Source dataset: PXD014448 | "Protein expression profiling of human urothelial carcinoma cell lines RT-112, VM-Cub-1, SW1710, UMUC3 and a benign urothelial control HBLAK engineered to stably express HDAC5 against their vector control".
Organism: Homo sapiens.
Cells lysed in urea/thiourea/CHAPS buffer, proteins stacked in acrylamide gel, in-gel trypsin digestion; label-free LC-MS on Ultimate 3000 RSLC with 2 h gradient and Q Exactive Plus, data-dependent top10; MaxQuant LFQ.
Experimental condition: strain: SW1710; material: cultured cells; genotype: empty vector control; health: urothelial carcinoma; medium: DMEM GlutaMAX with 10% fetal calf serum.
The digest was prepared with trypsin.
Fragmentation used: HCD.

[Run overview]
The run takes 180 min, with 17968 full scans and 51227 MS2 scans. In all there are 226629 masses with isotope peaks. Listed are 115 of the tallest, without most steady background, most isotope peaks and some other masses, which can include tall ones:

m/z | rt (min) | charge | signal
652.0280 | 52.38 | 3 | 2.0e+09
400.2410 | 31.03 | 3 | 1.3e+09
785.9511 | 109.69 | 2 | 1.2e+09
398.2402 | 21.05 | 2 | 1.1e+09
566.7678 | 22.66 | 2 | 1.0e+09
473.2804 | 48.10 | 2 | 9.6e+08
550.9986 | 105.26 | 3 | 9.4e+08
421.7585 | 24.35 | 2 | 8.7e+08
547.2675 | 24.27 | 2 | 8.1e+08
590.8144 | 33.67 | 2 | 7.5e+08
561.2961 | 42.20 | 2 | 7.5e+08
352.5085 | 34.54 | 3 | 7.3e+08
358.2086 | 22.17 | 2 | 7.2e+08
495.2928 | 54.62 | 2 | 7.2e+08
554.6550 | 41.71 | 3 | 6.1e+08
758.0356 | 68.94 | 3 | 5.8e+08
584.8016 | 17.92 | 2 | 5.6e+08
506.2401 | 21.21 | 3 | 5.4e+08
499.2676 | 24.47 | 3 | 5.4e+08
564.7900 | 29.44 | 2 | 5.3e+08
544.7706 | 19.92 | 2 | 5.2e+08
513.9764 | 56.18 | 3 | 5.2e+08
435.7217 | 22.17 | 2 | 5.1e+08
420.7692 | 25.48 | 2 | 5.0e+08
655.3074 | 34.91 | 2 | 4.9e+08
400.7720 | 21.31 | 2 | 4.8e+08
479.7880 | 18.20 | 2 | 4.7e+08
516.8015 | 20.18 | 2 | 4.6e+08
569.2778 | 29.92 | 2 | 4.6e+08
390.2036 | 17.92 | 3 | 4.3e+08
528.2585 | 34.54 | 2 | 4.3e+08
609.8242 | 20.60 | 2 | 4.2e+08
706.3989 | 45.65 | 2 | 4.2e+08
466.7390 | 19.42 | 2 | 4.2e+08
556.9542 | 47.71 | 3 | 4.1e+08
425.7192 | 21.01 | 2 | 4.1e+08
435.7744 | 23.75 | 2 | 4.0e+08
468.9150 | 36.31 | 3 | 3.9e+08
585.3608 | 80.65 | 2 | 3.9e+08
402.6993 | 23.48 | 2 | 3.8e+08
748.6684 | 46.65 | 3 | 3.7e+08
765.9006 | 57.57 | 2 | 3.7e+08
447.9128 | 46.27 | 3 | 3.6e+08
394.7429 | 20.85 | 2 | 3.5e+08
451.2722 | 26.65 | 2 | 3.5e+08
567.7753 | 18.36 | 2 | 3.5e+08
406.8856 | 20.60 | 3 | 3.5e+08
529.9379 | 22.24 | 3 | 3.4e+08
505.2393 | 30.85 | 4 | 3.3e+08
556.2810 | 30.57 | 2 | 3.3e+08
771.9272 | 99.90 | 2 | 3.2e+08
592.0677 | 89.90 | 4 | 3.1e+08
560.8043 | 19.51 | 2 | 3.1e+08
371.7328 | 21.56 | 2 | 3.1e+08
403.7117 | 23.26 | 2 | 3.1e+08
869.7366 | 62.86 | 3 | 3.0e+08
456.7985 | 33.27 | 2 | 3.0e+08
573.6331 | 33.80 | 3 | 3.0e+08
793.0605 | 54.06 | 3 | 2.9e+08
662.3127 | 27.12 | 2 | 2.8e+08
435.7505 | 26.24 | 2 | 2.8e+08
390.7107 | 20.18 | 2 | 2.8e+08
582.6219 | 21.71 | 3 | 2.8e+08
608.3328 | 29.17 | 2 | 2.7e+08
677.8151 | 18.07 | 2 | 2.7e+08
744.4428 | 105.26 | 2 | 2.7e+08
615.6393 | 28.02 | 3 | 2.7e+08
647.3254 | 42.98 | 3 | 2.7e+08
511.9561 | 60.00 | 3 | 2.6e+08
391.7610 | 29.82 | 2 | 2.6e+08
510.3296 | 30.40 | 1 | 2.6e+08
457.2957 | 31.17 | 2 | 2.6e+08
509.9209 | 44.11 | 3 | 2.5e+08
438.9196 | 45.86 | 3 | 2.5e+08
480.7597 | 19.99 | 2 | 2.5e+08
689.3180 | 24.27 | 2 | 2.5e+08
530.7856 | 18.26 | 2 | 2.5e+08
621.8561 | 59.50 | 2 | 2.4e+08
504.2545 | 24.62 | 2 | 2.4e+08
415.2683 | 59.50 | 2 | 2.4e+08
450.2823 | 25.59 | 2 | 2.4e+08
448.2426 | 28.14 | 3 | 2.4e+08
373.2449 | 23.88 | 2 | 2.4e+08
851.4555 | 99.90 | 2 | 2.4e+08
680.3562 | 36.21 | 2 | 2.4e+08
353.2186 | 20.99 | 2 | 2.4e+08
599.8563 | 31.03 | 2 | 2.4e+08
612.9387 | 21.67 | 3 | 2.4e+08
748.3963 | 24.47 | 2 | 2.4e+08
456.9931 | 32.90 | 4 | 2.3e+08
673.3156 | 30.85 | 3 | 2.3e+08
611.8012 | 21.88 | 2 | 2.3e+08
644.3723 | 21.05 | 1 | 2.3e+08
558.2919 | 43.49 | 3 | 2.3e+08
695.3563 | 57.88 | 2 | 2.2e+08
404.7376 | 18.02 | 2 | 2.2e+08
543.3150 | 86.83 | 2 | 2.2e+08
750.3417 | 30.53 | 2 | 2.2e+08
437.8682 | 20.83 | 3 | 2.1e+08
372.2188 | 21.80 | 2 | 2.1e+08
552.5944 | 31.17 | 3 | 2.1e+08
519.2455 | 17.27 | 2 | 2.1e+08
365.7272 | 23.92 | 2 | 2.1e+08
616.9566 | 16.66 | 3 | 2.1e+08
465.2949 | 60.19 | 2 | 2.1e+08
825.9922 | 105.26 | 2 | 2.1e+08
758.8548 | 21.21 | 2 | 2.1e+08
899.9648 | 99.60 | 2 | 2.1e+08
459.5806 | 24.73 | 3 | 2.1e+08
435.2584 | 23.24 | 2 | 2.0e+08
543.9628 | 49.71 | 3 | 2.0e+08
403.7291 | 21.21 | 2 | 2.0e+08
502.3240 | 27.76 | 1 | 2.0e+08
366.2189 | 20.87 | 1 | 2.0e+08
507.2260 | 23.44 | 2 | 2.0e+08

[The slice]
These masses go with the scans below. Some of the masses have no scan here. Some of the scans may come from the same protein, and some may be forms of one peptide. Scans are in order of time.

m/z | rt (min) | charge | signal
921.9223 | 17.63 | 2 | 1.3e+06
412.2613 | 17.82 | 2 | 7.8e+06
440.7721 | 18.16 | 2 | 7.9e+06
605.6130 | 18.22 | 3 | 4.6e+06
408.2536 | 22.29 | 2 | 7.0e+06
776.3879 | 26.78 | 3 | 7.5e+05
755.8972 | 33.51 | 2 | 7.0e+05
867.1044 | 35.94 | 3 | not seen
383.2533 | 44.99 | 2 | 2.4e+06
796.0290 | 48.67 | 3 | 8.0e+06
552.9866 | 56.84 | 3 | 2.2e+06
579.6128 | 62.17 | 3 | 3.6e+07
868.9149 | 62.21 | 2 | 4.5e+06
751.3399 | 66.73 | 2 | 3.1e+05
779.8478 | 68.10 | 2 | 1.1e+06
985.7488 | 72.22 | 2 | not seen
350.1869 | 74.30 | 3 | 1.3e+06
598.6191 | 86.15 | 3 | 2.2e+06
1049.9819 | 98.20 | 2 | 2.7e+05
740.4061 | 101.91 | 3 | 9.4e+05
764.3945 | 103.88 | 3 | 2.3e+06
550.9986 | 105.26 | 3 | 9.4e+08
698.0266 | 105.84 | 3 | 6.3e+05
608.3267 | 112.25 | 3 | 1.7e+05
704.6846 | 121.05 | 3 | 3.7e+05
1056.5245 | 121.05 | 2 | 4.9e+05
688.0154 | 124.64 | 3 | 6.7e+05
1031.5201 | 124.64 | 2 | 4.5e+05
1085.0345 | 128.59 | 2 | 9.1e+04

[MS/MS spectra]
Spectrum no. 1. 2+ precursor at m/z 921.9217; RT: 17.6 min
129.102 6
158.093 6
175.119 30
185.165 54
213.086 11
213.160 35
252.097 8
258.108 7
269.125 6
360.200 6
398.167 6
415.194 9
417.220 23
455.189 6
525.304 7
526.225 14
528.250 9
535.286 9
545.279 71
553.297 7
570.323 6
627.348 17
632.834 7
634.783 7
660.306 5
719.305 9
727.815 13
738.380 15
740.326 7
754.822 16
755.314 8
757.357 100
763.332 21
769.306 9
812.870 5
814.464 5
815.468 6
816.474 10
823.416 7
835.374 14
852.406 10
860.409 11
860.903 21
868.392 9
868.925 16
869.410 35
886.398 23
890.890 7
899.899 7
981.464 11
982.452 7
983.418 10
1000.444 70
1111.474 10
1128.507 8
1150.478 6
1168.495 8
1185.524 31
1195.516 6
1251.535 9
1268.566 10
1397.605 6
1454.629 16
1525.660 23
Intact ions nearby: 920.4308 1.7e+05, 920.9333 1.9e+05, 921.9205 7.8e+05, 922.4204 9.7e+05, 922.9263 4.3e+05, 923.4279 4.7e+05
Call: LVAGEM[+57.0215]GQNEPDQGGQR (confidence 45%) or [+57.0215]-LVAGEMGQNEPDQGGQR (confidence 10%) or LVAGE[+57.0215]MGQNEPDQGGQR (confidence 10%)
Too few site-determining ions to place the modification firmly.
Source protein: 3-hydroxyacyl-CoA dehydrogenase type-2 (HSD17B10, Q99714), if the peptide is right
Annotation (best match):
175.119 y1+
360.200 y3+
417.220 y4+
545.279 y5+
660.306 y6+
757.357 y7+
886.398 y8+
1000.444 y9+
1128.507 y10+
1185.524 y11+
213.160 b2+
158.093 y1-NH3+
528.250 y5-NH3+
740.326 y7-NH3+
868.392 y8-H2O+
983.418 y9-NH3+
1111.474 y10-NH3+
1168.495 y11-NH3+
185.165 a2+
213.086 internal PD
258.108 internal AGE
398.167 internal PDQG
455.189 internal PDQGG

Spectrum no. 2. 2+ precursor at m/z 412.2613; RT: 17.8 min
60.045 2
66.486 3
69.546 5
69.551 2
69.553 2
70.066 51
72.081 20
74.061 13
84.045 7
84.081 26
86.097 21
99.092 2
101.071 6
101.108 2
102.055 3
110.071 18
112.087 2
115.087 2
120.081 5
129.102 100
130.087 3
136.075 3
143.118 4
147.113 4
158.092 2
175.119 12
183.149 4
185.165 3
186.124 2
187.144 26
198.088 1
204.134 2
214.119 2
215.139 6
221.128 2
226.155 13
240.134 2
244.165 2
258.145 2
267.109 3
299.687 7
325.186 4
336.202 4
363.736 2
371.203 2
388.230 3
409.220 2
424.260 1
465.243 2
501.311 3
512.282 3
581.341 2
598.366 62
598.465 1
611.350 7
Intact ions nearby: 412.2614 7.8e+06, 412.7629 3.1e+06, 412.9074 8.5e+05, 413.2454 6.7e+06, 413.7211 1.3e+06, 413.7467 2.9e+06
Call: PKPINVR (confidence 99%)
Source protein: Ezrin (EZR, P15311) (or a close relative)
Annotation:
175.119 y1+
388.230 y3+
501.311 y4+
598.366 y5+
299.687 y5++
363.736 y6++
226.155 b2+
158.092 y1-NH3+
371.203 y3-NH3+
581.341 y5-NH3+
186.124 internal NV-CO
214.119 internal NV
325.186 internal PIN
70.066 P immonium
72.081 V immonium
84.081 K-NH3 immonium
86.097 L/I immonium
101.108 K immonium
112.087 R-NH3 immonium

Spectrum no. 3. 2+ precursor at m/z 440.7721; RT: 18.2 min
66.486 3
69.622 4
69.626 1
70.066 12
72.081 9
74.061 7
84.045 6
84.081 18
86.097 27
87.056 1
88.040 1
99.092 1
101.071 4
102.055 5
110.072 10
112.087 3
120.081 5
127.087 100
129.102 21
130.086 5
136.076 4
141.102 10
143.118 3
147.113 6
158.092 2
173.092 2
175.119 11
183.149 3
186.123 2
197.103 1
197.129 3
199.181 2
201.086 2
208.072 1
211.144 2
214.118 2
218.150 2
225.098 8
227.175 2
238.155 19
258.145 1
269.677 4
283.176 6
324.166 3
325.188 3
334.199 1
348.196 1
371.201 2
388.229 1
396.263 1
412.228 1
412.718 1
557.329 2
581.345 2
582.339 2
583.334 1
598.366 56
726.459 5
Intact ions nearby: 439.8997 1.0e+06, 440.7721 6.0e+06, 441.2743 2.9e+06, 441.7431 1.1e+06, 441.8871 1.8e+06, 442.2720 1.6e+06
Relative to scan 2, the neutral mass is about 57.02 Da heavier. Recurring here: that scan's y1+, y3+ and y5+. Moved by the same mass: scan 2's b2+ to 283.176.
Call: [+57.0215]-PKPINVR (confidence 80%)
Source protein: Ezrin (EZR, P15311) (or a close relative), if the peptide is right
Annotation:
175.119 y1+
388.229 y3+
598.366 y5+
726.459 y6+
283.176 b2+
158.092 y1-NH3+
371.201 y3-NH3+
581.345 y5-NH3+
238.155 b4-H2O++
127.087 a1+
183.149 internal PI-CO
186.123 internal NV-CO
211.144 internal PI
214.118 internal NV
325.188 internal PIN
70.066 P immonium
72.081 V immonium
84.081 K-NH3 immonium
86.097 L/I immonium
87.056 N immonium
112.087 R-NH3 immonium

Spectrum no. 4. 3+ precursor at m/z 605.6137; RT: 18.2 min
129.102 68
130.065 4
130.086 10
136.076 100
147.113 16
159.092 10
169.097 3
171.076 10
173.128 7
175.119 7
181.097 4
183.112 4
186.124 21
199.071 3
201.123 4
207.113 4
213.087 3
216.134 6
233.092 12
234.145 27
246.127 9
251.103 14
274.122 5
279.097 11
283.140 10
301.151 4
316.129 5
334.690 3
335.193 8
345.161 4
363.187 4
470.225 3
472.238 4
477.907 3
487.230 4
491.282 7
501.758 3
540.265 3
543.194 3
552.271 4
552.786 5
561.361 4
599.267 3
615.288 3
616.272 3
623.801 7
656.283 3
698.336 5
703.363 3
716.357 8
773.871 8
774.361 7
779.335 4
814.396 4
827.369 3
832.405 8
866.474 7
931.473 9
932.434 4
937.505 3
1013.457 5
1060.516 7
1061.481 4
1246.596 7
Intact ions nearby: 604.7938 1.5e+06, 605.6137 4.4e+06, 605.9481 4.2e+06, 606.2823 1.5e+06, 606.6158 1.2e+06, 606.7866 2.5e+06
Call: no confident match

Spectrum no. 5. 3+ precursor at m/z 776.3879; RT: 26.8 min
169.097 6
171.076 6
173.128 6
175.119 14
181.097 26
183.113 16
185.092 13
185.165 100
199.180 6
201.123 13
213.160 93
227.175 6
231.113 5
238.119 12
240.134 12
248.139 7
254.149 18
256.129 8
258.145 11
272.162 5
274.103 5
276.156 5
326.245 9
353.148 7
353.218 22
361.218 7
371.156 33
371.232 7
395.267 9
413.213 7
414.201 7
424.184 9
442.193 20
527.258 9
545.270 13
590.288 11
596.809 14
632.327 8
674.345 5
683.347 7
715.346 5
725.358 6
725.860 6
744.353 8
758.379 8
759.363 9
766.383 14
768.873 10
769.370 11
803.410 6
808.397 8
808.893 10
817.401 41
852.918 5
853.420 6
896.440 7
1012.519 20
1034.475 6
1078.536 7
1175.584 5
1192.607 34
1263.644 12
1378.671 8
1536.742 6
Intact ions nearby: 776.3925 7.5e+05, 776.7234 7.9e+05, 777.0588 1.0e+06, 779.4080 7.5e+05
Call: LEVNMQAM[+15.9949]KAQFERDLQTR as its M+3 isotope (confidence 55%) or LEVNM[+15.9949]QAMKAQFERDLQTR as its M+3 isotope (confidence 20%)
Too few site-determining ions to place the modification firmly.
Source protein: Myosin-10 (MYH10, P35580), if the peptide is right
Annotation (best match):
175.119 y1+
1192.607 y9+
596.809 y9++
1263.644 y10+
715.346 b6+
768.873 b13++
1175.584 y9-NH3+
769.370 b13++ 13C

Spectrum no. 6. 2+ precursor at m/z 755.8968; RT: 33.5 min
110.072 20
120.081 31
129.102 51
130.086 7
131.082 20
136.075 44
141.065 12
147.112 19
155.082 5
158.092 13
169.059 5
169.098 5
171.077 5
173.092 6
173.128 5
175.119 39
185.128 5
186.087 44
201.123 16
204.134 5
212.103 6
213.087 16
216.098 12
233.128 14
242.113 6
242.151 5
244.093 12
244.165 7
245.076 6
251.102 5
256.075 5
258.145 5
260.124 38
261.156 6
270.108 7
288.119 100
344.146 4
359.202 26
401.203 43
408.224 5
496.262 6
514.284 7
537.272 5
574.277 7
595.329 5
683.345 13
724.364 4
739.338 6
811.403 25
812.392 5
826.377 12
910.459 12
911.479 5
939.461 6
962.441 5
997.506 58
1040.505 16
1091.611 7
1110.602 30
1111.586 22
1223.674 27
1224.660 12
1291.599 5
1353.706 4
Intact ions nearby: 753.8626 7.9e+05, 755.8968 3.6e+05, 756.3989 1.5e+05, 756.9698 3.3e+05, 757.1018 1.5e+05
Call: [+57.0215]-TELISVSEVHPSR (confidence 70%)
Source protein: Signal transducer and activator of transcription 1-alpha/beta (STAT1, P42224), if the peptide is right
Annotation:
175.119 y1+
359.202 y3+
496.262 y4+
595.329 y5+
724.364 y6+
811.403 y7+
997.506 y9+
1223.674 y11+
288.119 b2+
401.203 b3+
514.284 b4+
158.092 y1-NH3+
270.108 b2-H2O+
131.082 a1+
260.124 a2+
173.128 internal IS-CO
201.123 internal IS
110.072 H immonium

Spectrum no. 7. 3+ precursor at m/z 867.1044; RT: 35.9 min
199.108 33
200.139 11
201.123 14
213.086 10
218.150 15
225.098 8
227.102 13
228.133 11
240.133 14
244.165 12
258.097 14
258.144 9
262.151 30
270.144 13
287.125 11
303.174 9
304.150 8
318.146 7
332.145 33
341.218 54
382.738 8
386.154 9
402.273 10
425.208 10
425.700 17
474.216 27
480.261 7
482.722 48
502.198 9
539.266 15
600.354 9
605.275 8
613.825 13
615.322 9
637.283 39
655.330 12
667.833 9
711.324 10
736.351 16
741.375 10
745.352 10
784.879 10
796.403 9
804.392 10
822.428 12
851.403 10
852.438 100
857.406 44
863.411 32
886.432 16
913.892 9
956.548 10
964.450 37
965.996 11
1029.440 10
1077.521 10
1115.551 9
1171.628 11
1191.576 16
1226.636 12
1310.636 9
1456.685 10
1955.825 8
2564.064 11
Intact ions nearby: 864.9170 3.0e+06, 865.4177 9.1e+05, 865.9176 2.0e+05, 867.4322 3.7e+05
Call: [+57.0215]-HHAAYVNNLNVTEEKYQEALAK (confidence 45%) or HH[+57.0215]AAYVNNLNVTEEKYQEALAK (confidence 15%) or H[+57.0215]HAAYVNNLNVTEEKYQEALAK (confidence 15%)
Too few site-determining ions to place the modification firmly.
Source protein: Superoxide dismutase [Mn], mitochondrial (SOD2, P04179), if the peptide is right
Annotation (best match):
218.150 y2+
402.273 y4+
822.428 y7+
655.330 y11++
332.145 b2+
474.216 b4+
637.283 b5+
736.351 b6+
425.700 b7++
964.450 b8+
482.722 b8++
1077.521 b9+
539.266 b9++
1191.576 b10+
200.139 y2-H2O+
201.123 y2-NH3+
304.150 a2+

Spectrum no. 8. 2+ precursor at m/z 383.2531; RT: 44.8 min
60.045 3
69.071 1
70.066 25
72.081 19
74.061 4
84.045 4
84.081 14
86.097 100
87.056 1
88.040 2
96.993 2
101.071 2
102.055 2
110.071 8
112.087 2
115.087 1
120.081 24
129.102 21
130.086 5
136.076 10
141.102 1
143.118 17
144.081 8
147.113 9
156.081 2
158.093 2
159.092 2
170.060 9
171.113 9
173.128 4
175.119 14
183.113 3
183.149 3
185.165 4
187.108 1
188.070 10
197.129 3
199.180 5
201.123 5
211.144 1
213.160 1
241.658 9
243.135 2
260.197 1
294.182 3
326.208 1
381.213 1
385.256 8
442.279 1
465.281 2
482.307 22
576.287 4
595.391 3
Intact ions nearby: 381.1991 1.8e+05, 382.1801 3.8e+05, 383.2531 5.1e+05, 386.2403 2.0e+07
Call: GLLPPLR (confidence 45%) or GILPPLR (confidence 45%)
Leucine and isoleucine cannot be told apart here.
Source protein: RNA-binding protein 42 (RBM42, Q9BTD8) (or a close relative)
Annotation (best match):
175.119 y1+
385.256 y3+
482.307 y4+
241.658 y4++
595.391 y5+
171.113 b2+
158.093 y1-NH3+
465.281 y4-NH3+
143.118 a2+
183.149 internal LP-CO
211.144 internal LP
70.066 P immonium
86.097 L/I immonium
112.087 R-NH3 immonium

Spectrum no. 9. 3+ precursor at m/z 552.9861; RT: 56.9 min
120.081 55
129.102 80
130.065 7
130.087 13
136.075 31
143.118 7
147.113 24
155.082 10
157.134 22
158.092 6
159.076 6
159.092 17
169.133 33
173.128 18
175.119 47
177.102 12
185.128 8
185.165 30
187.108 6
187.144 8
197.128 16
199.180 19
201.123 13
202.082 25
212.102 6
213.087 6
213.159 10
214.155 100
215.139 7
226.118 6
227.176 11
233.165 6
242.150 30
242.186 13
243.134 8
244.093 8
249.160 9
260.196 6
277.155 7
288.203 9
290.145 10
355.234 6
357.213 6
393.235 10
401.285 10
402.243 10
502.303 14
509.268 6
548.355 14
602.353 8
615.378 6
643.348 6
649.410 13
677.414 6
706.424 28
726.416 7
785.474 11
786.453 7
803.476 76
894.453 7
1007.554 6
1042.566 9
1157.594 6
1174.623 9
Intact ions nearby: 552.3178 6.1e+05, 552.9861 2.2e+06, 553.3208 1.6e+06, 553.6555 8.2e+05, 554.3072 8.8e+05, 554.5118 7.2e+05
Call: [+57.0215]-ALLKDQQPGTFLLR (confidence 75%)
Source protein: Signal transducer and activator of transcription 1-alpha/beta (STAT1, P42224), if the peptide is right
Annotation:
175.119 y1+
288.203 y2+
401.285 y3+
548.355 y4+
706.424 y6+
803.476 y7+
402.243 y7++
1174.623 y10+
242.150 b2+
355.234 b3+
726.416 b6+
158.092 y1-NH3+
785.474 y7-H2O+
786.453 y7-NH3+
393.235 y7-H2O++
1042.566 y9-NH3+
1157.594 y10-NH3+
643.348 y11-NH3++
233.165 b4-H2O++
214.155 a2+
155.082 internal PG
159.076 internal GT
199.180 internal LL-CO
226.118 internal QP
227.176 internal LL
242.186 internal LK
244.093 internal DQ
357.213 internal LKD
120.081 F immonium

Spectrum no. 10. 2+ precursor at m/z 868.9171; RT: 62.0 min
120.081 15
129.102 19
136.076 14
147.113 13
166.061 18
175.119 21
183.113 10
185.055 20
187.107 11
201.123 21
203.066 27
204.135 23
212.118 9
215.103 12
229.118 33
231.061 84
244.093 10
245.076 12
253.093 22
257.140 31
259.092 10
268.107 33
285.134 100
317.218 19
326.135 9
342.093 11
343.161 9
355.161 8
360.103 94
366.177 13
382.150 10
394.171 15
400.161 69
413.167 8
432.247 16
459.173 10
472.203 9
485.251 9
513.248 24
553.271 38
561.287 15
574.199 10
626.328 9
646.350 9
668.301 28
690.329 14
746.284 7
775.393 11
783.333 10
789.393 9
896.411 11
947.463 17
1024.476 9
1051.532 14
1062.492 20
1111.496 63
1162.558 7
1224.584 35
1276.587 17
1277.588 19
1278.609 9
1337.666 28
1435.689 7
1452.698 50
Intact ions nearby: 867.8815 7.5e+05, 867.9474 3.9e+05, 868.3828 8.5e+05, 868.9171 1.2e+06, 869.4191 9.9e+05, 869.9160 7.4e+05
Call: FHDLLSQLDDQYSR (confidence 99%)
Source protein: Signal transducer and activator of transcription 1-alpha/beta (STAT1, P42224)
Annotation:
175.119 y1+
553.271 y4+
668.301 y5+
783.333 y6+
896.411 y7+
1024.476 y8+
1111.496 y9+
1224.584 y10+
1337.666 y11+
1452.698 y12+
285.134 b2+
400.161 b3+
513.248 b4+
626.328 b5+
382.150 b3-H2O+
1051.532 b9-H2O+
257.140 a2+
485.251 a4+
183.113 internal LS-H2O
201.123 internal LS
203.066 internal DD-CO
231.061 internal DD
244.093 internal DQ
253.093 internal HD
366.177 internal HDL
120.081 F immonium
136.076 Y immonium
Apparently also in the isolation window: VEAGDVIYIEANSGAVK, charge 2, m/z 867.95; its peaks: y1+ 147.113, b2+ 229.118, y3+ 317.218, b5+ 472.203, y7+ 646.350, y8+ 775.393

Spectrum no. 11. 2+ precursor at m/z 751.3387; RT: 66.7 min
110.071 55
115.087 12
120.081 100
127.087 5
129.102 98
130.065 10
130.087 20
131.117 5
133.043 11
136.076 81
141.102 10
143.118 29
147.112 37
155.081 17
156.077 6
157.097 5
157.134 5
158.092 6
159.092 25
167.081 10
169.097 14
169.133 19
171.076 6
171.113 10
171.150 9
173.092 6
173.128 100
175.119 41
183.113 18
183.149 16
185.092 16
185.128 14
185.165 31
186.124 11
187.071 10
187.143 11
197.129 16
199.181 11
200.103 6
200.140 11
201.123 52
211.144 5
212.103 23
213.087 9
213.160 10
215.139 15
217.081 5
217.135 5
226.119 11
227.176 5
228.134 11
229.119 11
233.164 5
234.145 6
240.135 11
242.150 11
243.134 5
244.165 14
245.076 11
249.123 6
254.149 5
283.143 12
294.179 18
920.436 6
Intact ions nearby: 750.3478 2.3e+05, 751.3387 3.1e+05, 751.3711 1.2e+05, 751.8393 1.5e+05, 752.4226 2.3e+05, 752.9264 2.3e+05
Call: SLEDLQDEYDFK (confidence 90%)
Source protein: Signal transducer and activator of transcription 1-alpha/beta (STAT1, P42224)
Annotation:
147.112 y1+
294.179 y2+
201.123 b2+
129.102 y1-H2O+
130.087 y1-NH3+
183.113 b2-H2O+
173.128 a2+
120.081 F immonium
136.076 Y immonium

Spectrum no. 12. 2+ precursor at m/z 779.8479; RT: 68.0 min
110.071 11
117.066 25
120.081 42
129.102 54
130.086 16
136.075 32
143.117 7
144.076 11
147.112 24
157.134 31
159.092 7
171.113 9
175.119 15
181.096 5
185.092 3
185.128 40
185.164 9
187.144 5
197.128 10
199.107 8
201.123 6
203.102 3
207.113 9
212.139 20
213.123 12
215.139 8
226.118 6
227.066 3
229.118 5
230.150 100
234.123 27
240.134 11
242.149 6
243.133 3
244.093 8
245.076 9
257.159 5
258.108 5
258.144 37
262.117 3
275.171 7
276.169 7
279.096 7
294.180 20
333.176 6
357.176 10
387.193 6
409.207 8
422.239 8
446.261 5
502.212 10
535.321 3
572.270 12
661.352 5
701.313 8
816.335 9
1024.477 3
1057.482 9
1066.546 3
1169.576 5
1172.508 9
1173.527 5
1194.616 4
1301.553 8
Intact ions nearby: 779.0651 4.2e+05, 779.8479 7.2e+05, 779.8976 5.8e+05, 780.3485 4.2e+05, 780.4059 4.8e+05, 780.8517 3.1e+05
Compared with scan 11, the neutral mass is about 57.02 Da heavier. The peaks in common include scan 11's y1+ and y2+. Shifted by that mass: scan 11's b2+ to 258.144.
Call: [+57.0215]-SLEDLQDEYDFK (confidence 70%)
Source protein: Signal transducer and activator of transcription 1-alpha/beta (STAT1, P42224), if the peptide is right
Annotation:
147.112 y1+
294.180 y2+
409.207 y3+
572.270 y4+
701.313 y5+
816.335 y6+
1057.482 y8+
1172.508 y9+
1301.553 y10+
258.144 b2+
502.212 b4+
129.102 y1-H2O+
130.086 y1-NH3+
276.169 y2-H2O+
240.134 b2-H2O+
117.066 a1+
230.150 a2+
201.123 internal DL-CO
215.139 internal LE-CO
227.066 internal ED-H2O
229.118 internal DL
242.149 internal LQ
243.133 internal LE
244.093 internal QD
245.076 internal ED
279.096 internal YD
357.176 internal DLQ
120.081 F immonium
136.075 Y immonium

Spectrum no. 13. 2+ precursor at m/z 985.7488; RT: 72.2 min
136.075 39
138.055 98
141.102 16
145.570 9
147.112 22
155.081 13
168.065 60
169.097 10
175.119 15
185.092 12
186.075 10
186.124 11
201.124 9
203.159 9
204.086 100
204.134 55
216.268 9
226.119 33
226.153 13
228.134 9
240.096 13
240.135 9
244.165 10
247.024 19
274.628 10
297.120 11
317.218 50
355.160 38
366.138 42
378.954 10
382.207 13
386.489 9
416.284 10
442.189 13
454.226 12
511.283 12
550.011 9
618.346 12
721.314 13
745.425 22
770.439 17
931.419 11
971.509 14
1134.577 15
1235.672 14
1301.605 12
Call: no peptide assigned

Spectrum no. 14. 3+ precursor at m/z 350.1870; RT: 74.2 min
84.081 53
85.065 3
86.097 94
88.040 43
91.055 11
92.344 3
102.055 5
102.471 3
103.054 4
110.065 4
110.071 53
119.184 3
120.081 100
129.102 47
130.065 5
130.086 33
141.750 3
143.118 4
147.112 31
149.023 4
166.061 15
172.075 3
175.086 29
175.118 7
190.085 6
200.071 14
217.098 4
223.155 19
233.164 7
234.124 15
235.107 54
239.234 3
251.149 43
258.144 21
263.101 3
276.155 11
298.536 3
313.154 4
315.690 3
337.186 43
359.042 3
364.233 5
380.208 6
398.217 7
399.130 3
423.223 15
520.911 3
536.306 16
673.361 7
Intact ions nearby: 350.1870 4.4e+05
Call: DFLHLFEK (confidence 99%)
Source protein: GTP-binding protein 10 (GTPBP10, A4D1E9)
Annotation:
147.112 y1+
276.155 y2+
423.223 y3+
536.306 y4+
673.361 y5+
337.186 y5++
263.101 b2+
129.102 y1-H2O+
130.086 y1-NH3+
258.144 y2-H2O+
88.040 a1+
235.107 a2+
223.155 internal LH-CO
251.149 internal LH
364.233 internal LHL
398.217 internal FLH
84.081 K-NH3 immonium
86.097 L/I immonium
102.055 E immonium
110.071 H immonium
120.081 F immonium

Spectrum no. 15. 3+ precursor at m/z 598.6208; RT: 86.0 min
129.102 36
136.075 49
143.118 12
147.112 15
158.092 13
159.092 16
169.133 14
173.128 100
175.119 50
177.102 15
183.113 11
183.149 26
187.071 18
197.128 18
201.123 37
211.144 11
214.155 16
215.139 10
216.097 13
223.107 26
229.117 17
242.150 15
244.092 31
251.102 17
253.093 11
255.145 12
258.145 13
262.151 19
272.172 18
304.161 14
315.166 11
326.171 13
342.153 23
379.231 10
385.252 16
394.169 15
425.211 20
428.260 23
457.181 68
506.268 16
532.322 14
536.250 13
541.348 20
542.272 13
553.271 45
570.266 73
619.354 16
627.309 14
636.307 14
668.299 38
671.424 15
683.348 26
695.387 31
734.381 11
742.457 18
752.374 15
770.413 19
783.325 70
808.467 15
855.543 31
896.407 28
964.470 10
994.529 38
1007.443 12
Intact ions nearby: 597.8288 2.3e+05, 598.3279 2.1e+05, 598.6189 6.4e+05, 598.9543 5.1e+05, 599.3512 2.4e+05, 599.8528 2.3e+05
Against scan 10, this peptide measures about 57.02 Da heavier. Recurring here: scan 10's y1+, y4+, y5+, y6+ and y7+. Moved by the same mass: that scan's b2+ to 342.153, b3+ to 457.181, b4+ to 570.266, b5+ to 683.348.
Call: [+57.0215]-FHDLLSQLDDQYSR (confidence 65%) or FH[+57.0215]DLLSQLDDQYSR (confidence 5%)
Too few site-determining ions to place the modification firmly.
Source protein: Signal transducer and activator of transcription 1-alpha/beta (STAT1, P42224), if the peptide is right
Annotation (best match):
175.119 y1+
262.151 y2+
425.211 y3+
553.271 y4+
668.299 y5+
783.325 y6+
896.407 y7+
342.153 b2+
457.181 b3+
570.266 b4+
683.348 b5+
506.268 b8++
158.092 y1-NH3+
536.250 y4-NH3+
1007.443 y8-NH3+
752.374 b6-H2O+
177.102 a1+
542.272 a4+
136.075 Y immonium

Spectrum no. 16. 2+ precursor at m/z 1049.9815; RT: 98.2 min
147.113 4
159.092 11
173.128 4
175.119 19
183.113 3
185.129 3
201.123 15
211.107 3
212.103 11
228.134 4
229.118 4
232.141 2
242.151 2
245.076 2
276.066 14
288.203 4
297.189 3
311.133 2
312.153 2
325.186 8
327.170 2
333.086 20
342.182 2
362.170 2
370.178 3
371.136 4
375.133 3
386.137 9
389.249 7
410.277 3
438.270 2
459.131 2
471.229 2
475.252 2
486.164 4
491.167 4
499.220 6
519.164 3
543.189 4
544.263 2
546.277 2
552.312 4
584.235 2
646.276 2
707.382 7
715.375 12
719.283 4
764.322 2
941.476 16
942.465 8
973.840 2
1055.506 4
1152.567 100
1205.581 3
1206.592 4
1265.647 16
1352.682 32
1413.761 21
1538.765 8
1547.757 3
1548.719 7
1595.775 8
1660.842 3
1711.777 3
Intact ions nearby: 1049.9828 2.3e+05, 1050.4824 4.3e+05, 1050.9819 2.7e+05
Call: EVC[+57.0215]DGWSLPNPEYYTLR (confidence 99%)
Source protein: Engulfment and cell motility protein 2 (ELMO2, Q96JJ3)
Annotation:
175.119 y1+
288.203 y2+
389.249 y3+
552.312 y4+
715.375 y5+
941.476 y7+
1055.506 y8+
1152.567 y9+
1265.647 y10+
1352.682 y11+
1538.765 y12+
1595.775 y13+
229.118 b2+
211.107 b2-H2O+
371.136 b3-H2O+
486.164 b4-H2O+
543.189 b5-H2O+
201.123 a2+
212.103 internal PN
276.066 internal C[+57.0215]D
325.186 internal LPN
333.086 internal C[+57.0215]DG
375.133 internal VC[+57.0215]D
519.164 internal C[+57.0215]DGW
764.322 internal PNPEYY
159.092 W immonium

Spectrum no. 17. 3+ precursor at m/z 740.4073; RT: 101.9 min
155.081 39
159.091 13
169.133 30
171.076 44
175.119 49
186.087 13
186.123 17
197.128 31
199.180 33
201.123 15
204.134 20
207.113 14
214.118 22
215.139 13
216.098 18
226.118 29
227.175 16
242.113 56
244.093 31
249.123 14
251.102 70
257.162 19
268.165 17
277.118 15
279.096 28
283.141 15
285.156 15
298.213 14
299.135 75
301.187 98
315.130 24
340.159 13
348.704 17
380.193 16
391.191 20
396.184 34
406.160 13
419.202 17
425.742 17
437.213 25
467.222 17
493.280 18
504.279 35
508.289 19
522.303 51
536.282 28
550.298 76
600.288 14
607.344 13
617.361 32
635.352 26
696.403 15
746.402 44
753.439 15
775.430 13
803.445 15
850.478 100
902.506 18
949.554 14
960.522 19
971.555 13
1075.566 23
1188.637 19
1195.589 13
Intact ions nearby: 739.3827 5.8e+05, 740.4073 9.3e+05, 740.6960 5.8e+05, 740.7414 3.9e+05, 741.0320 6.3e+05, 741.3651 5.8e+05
Call: [+43.0058]-AGAGPAPGLPGAGGPVVPGPGAGIPGK (confidence 25%)
Source protein: RNA-binding protein 42 (RBM42, Q9BTD8), if the peptide is right
Annotation:
204.134 y2+
301.187 y3+
696.403 y8+
348.704 y8++
850.478 y10+
425.742 y10++
949.554 y11+
186.123 y2-H2O+

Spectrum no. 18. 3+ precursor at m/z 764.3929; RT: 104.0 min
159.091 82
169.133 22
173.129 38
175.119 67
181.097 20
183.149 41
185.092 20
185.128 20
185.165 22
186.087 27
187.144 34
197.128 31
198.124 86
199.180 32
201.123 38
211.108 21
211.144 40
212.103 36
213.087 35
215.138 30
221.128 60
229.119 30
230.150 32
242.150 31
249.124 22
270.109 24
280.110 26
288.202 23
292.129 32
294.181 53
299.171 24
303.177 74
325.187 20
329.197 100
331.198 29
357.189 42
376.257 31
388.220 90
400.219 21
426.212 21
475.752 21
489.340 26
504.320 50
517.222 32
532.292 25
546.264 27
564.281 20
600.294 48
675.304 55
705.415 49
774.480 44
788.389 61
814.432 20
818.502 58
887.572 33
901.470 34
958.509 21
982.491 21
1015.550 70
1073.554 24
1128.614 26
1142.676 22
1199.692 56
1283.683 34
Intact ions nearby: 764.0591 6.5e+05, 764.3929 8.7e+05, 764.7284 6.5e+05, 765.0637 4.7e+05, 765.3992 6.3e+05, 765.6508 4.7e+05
Call: TKDSGLFC[+57.0215]VPLTALLEQDQR (confidence 90%)
Source protein: Rho GTPase-activating protein 18 (ARHGAP18, Q8N392)
Annotation:
175.119 y1+
303.177 y2+
546.264 y4+
675.304 y5+
788.389 y6+
901.470 y7+
1073.554 y9+
1283.683 y11+
230.150 b2+

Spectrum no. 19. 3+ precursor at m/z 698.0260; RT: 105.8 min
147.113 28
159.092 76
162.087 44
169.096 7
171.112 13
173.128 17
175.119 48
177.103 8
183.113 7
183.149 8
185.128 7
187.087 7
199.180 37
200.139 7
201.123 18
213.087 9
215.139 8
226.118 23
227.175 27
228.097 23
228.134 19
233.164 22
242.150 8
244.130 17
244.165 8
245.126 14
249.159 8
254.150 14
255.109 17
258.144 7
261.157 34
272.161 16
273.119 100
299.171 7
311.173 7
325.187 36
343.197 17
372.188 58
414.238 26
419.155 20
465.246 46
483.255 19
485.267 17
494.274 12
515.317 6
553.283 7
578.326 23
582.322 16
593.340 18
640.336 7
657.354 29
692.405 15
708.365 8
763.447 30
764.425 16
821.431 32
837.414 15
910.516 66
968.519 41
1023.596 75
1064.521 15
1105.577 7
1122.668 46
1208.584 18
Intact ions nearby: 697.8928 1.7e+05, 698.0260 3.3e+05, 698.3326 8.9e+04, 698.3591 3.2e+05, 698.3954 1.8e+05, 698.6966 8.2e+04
Call: [+57.0215]-LTAASVGVQGSGWGWLGFNK (confidence 90%)
Source protein: Superoxide dismutase [Mn], mitochondrial (SOD2, P04179)
Annotation:
147.113 y1+
261.157 y2+
465.246 y4+
578.326 y5+
821.431 y7+
1064.521 y9+
1208.584 y11+
171.112 b1+
272.161 b2+
343.197 b3+
414.238 b4+
657.354 b7+
244.130 y2-NH3+
254.150 b2-H2O+
325.187 b3-H2O+
483.255 b5-H2O+
582.322 b6-H2O+
244.165 a2+
255.109 internal QGS-H2O
258.144 internal ASV
273.119 internal QGS
372.188 internal VQGS
159.092 W immonium

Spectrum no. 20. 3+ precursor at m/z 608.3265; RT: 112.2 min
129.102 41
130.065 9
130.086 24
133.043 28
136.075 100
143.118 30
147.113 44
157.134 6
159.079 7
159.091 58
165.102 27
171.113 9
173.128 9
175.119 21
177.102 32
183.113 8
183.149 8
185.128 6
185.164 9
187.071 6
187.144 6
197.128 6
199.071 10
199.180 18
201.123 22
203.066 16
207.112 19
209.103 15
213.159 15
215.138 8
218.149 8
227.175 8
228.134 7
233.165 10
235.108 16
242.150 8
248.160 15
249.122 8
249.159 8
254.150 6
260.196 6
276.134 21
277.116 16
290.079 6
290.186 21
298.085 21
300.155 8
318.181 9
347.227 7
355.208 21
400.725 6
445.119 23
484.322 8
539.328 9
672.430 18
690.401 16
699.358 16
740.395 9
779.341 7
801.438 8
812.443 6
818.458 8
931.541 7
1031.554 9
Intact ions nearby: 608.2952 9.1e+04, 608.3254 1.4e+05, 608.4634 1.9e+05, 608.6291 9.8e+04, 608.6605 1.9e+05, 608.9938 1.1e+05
Call: SDVWSFGILQTELVTK (confidence 99%)
Source protein: Tyrosine-protein kinase Yes (YES1, P07947)
Annotation:
147.113 y1+
248.160 y2+
347.227 y3+
690.401 y6+
818.458 y7+
931.541 y8+
203.066 b2+
779.341 b7+
129.102 y1-H2O+
130.086 y1-NH3+
801.438 y7-NH3+
400.725 y7-H2O++
318.181 internal FGI
159.091 W immonium

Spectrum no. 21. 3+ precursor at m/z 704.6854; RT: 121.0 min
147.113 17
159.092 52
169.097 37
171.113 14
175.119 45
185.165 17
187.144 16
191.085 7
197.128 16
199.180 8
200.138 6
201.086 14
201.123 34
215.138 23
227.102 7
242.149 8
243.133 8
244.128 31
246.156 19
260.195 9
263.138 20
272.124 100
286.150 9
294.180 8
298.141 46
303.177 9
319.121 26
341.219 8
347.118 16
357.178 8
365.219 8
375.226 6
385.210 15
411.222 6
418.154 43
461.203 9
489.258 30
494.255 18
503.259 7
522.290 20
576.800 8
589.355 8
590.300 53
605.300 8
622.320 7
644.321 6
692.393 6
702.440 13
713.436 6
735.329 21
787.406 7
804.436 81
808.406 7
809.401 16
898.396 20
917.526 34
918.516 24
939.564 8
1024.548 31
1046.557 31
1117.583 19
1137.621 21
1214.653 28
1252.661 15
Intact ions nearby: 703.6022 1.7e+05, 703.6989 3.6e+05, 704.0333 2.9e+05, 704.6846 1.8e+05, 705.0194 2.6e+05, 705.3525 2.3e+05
Call: C[+57.0215]WALGFYPAEITLTWQR (confidence 99%)
Source protein: HLA class I histocompatibility antigen, C alpha chain (HLA-C, P10321) (or a close relative)
Annotation:
175.119 y1+
303.177 y2+
489.258 y3+
590.300 y4+
804.436 y6+
917.526 y7+
1046.557 y8+
1214.653 y10+
347.118 b2+
418.154 b3+
735.329 b6+
898.396 b7+
286.150 y2-NH3+
787.406 y6-NH3+
319.121 a2+
169.097 internal PA
171.113 internal LG
187.144 internal IT-CO
197.128 internal IT-H2O
201.086 internal AE
215.138 internal IT
242.149 internal ALG
243.133 internal EI
298.141 internal PAE
411.222 internal PAEI
461.203 internal YPAE
159.092 W immonium

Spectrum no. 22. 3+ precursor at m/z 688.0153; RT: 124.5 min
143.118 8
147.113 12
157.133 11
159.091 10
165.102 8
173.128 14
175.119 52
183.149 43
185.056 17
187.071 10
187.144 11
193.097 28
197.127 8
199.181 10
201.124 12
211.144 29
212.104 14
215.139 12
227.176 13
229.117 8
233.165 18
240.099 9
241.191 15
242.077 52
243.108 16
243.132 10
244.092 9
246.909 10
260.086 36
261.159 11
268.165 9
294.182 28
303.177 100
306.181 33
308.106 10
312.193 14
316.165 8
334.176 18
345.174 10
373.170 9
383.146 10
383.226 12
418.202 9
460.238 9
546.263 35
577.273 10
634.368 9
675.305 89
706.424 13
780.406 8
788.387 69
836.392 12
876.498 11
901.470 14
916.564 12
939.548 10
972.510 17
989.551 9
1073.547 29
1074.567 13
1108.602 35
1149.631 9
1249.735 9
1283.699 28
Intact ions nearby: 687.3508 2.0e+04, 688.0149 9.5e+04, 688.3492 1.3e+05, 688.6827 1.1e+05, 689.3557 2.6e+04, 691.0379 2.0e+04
Compared with scan 18, this peptide measures about 229.13 Da lighter. The peaks in common include that scan's y1+, y2+, y4+, y5+, y6+, y7+, y9+ and y11+.
Call: DSGLFC[+57.0215]VPLTALLEQDQR (confidence 99%)
Source protein: Rho GTPase-activating protein 18 (ARHGAP18, Q8N392)
Annotation:
175.119 y1+
303.177 y2+
418.202 y3+
546.263 y4+
675.305 y5+
788.387 y6+
901.470 y7+
972.510 y8+
1073.547 y9+
1283.699 y11+
260.086 b3+
373.170 b4+
185.056 b2-H2O+
242.077 b3-H2O+
345.174 a4+
183.149 internal PL-CO
187.144 internal LT-CO
197.127 internal VP
199.181 internal LL-CO
211.144 internal PL
215.139 internal LT
227.176 internal LL
233.165 internal LF-CO
243.132 internal LE
244.092 internal QD
261.159 internal LF
294.182 internal PLT-H2O
308.106 internal FC[+57.0215]
312.193 internal PLT
383.226 internal PLTA

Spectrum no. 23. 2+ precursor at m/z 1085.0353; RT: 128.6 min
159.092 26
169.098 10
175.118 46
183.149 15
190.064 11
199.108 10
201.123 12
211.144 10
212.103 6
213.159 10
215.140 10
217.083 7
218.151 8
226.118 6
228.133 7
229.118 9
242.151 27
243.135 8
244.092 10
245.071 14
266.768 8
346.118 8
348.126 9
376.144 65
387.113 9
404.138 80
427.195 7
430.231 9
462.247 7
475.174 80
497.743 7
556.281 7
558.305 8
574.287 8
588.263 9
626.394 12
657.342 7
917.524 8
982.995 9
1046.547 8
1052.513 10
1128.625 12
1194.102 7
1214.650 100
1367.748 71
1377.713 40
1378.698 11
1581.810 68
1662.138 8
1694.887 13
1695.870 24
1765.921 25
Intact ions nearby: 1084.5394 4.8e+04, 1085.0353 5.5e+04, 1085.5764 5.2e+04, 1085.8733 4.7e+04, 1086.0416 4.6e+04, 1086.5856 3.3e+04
Compared with scan 21, this peptide measures about 57.02 Da heavier. Recurring here: that scan's y1+, y7+ and y10+. Moved by the same mass: that scan's b2+ to 404.138, b3+ to 475.174.
Call: [+57.0215]-C[+57.0215]WALGFYPAEITLTWQR (confidence 55%)
Source protein: HLA class I histocompatibility antigen, C alpha chain (HLA-C, P10321) (or a close relative), if the peptide is right
Annotation:
175.118 y1+
917.524 y7+
1214.650 y10+
1377.713 y11+
1581.810 y13+
1694.887 y14+
1765.921 y15+
404.138 b2+
475.174 b3+
588.263 b4+
190.064 a1+
376.144 a2+
169.098 internal PA
215.140 internal IT
242.151 internal ALG
243.135 internal EI
159.092 W immonium

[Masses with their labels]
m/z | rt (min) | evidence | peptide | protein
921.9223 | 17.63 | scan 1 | LVAGEM[+57.0215]GQNEPDQGGQR (only a guess) | HSD17B10, if the peptide is right
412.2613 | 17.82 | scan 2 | PKPINVR | EZR (or a close relative)
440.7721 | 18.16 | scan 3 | [+57.0215]-PKPINVR (uncertain) | EZR (or a close relative), if the peptide is right
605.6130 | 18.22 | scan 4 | no label | -
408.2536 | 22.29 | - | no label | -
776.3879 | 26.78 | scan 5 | LEVNMQAM[+15.9949]KAQFERDLQTR as its M+3 isotope (uncertain) | MYH10, if the peptide is right
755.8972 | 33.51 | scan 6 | [+57.0215]-TELISVSEVHPSR (uncertain) | STAT1, if the peptide is right
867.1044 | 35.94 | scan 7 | [+57.0215]-HHAAYVNNLNVTEEKYQEALAK (only a guess) | SOD2, if the peptide is right
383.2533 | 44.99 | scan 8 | GLLPPLR (I or L uncertain) | RBM42 (or a close relative)
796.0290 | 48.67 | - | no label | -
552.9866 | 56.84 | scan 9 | [+57.0215]-ALLKDQQPGTFLLR (uncertain) | STAT1, if the peptide is right
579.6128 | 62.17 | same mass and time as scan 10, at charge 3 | FHDLLSQLDDQYSR | STAT1
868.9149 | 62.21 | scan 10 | FHDLLSQLDDQYSR | STAT1
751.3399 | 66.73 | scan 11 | SLEDLQDEYDFK | STAT1
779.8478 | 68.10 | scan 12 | [+57.0215]-SLEDLQDEYDFK (uncertain) | STAT1, if the peptide is right
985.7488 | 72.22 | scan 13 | no label | -
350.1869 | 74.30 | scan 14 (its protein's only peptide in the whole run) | DFLHLFEK | GTPBP10 (rests on one peptide)
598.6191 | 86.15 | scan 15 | [+57.0215]-FHDLLSQLDDQYSR (uncertain) | STAT1, if the peptide is right
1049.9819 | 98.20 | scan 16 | EVC[+57.0215]DGWSLPNPEYYTLR | ELMO2
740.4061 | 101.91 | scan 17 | [+43.0058]-AGAGPAPGLPGAGGPVVPGPGAGIPGK (only a guess) | RBM42, if the peptide is right
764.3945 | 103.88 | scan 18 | TKDSGLFC[+57.0215]VPLTALLEQDQR | ARHGAP18
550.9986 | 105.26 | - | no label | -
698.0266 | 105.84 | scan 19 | [+57.0215]-LTAASVGVQGSGWGWLGFNK | SOD2
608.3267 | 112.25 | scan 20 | SDVWSFGILQTELVTK | YES1
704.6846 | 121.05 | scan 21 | C[+57.0215]WALGFYPAEITLTWQR | HLA-C (or a close relative)
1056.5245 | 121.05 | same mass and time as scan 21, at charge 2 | C[+57.0215]WALGFYPAEITLTWQR | HLA-C (or a close relative)
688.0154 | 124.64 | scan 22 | DSGLFC[+57.0215]VPLTALLEQDQR | ARHGAP18
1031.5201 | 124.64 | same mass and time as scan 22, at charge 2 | DSGLFC[+57.0215]VPLTALLEQDQR | ARHGAP18
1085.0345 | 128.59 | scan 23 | [+57.0215]-C[+57.0215]WALGFYPAEITLTWQR (uncertain) | HLA-C (or a close relative), if the peptide is right

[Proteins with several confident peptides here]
- Scans 10 and 11: 2 peptides of Signal transducer and activator of transcription 1-alpha/beta (STAT1, P42224). These scans cover residues 57-70 and 162-173 of its 750 residues. Scans 6, 9, 12 and 15 may belong here too.
- Scans 18 and 22: 2 peptides of Rho GTPase-activating protein 18 (ARHGAP18, Q8N392). These scans cover residues 316-335 of its 663 residues.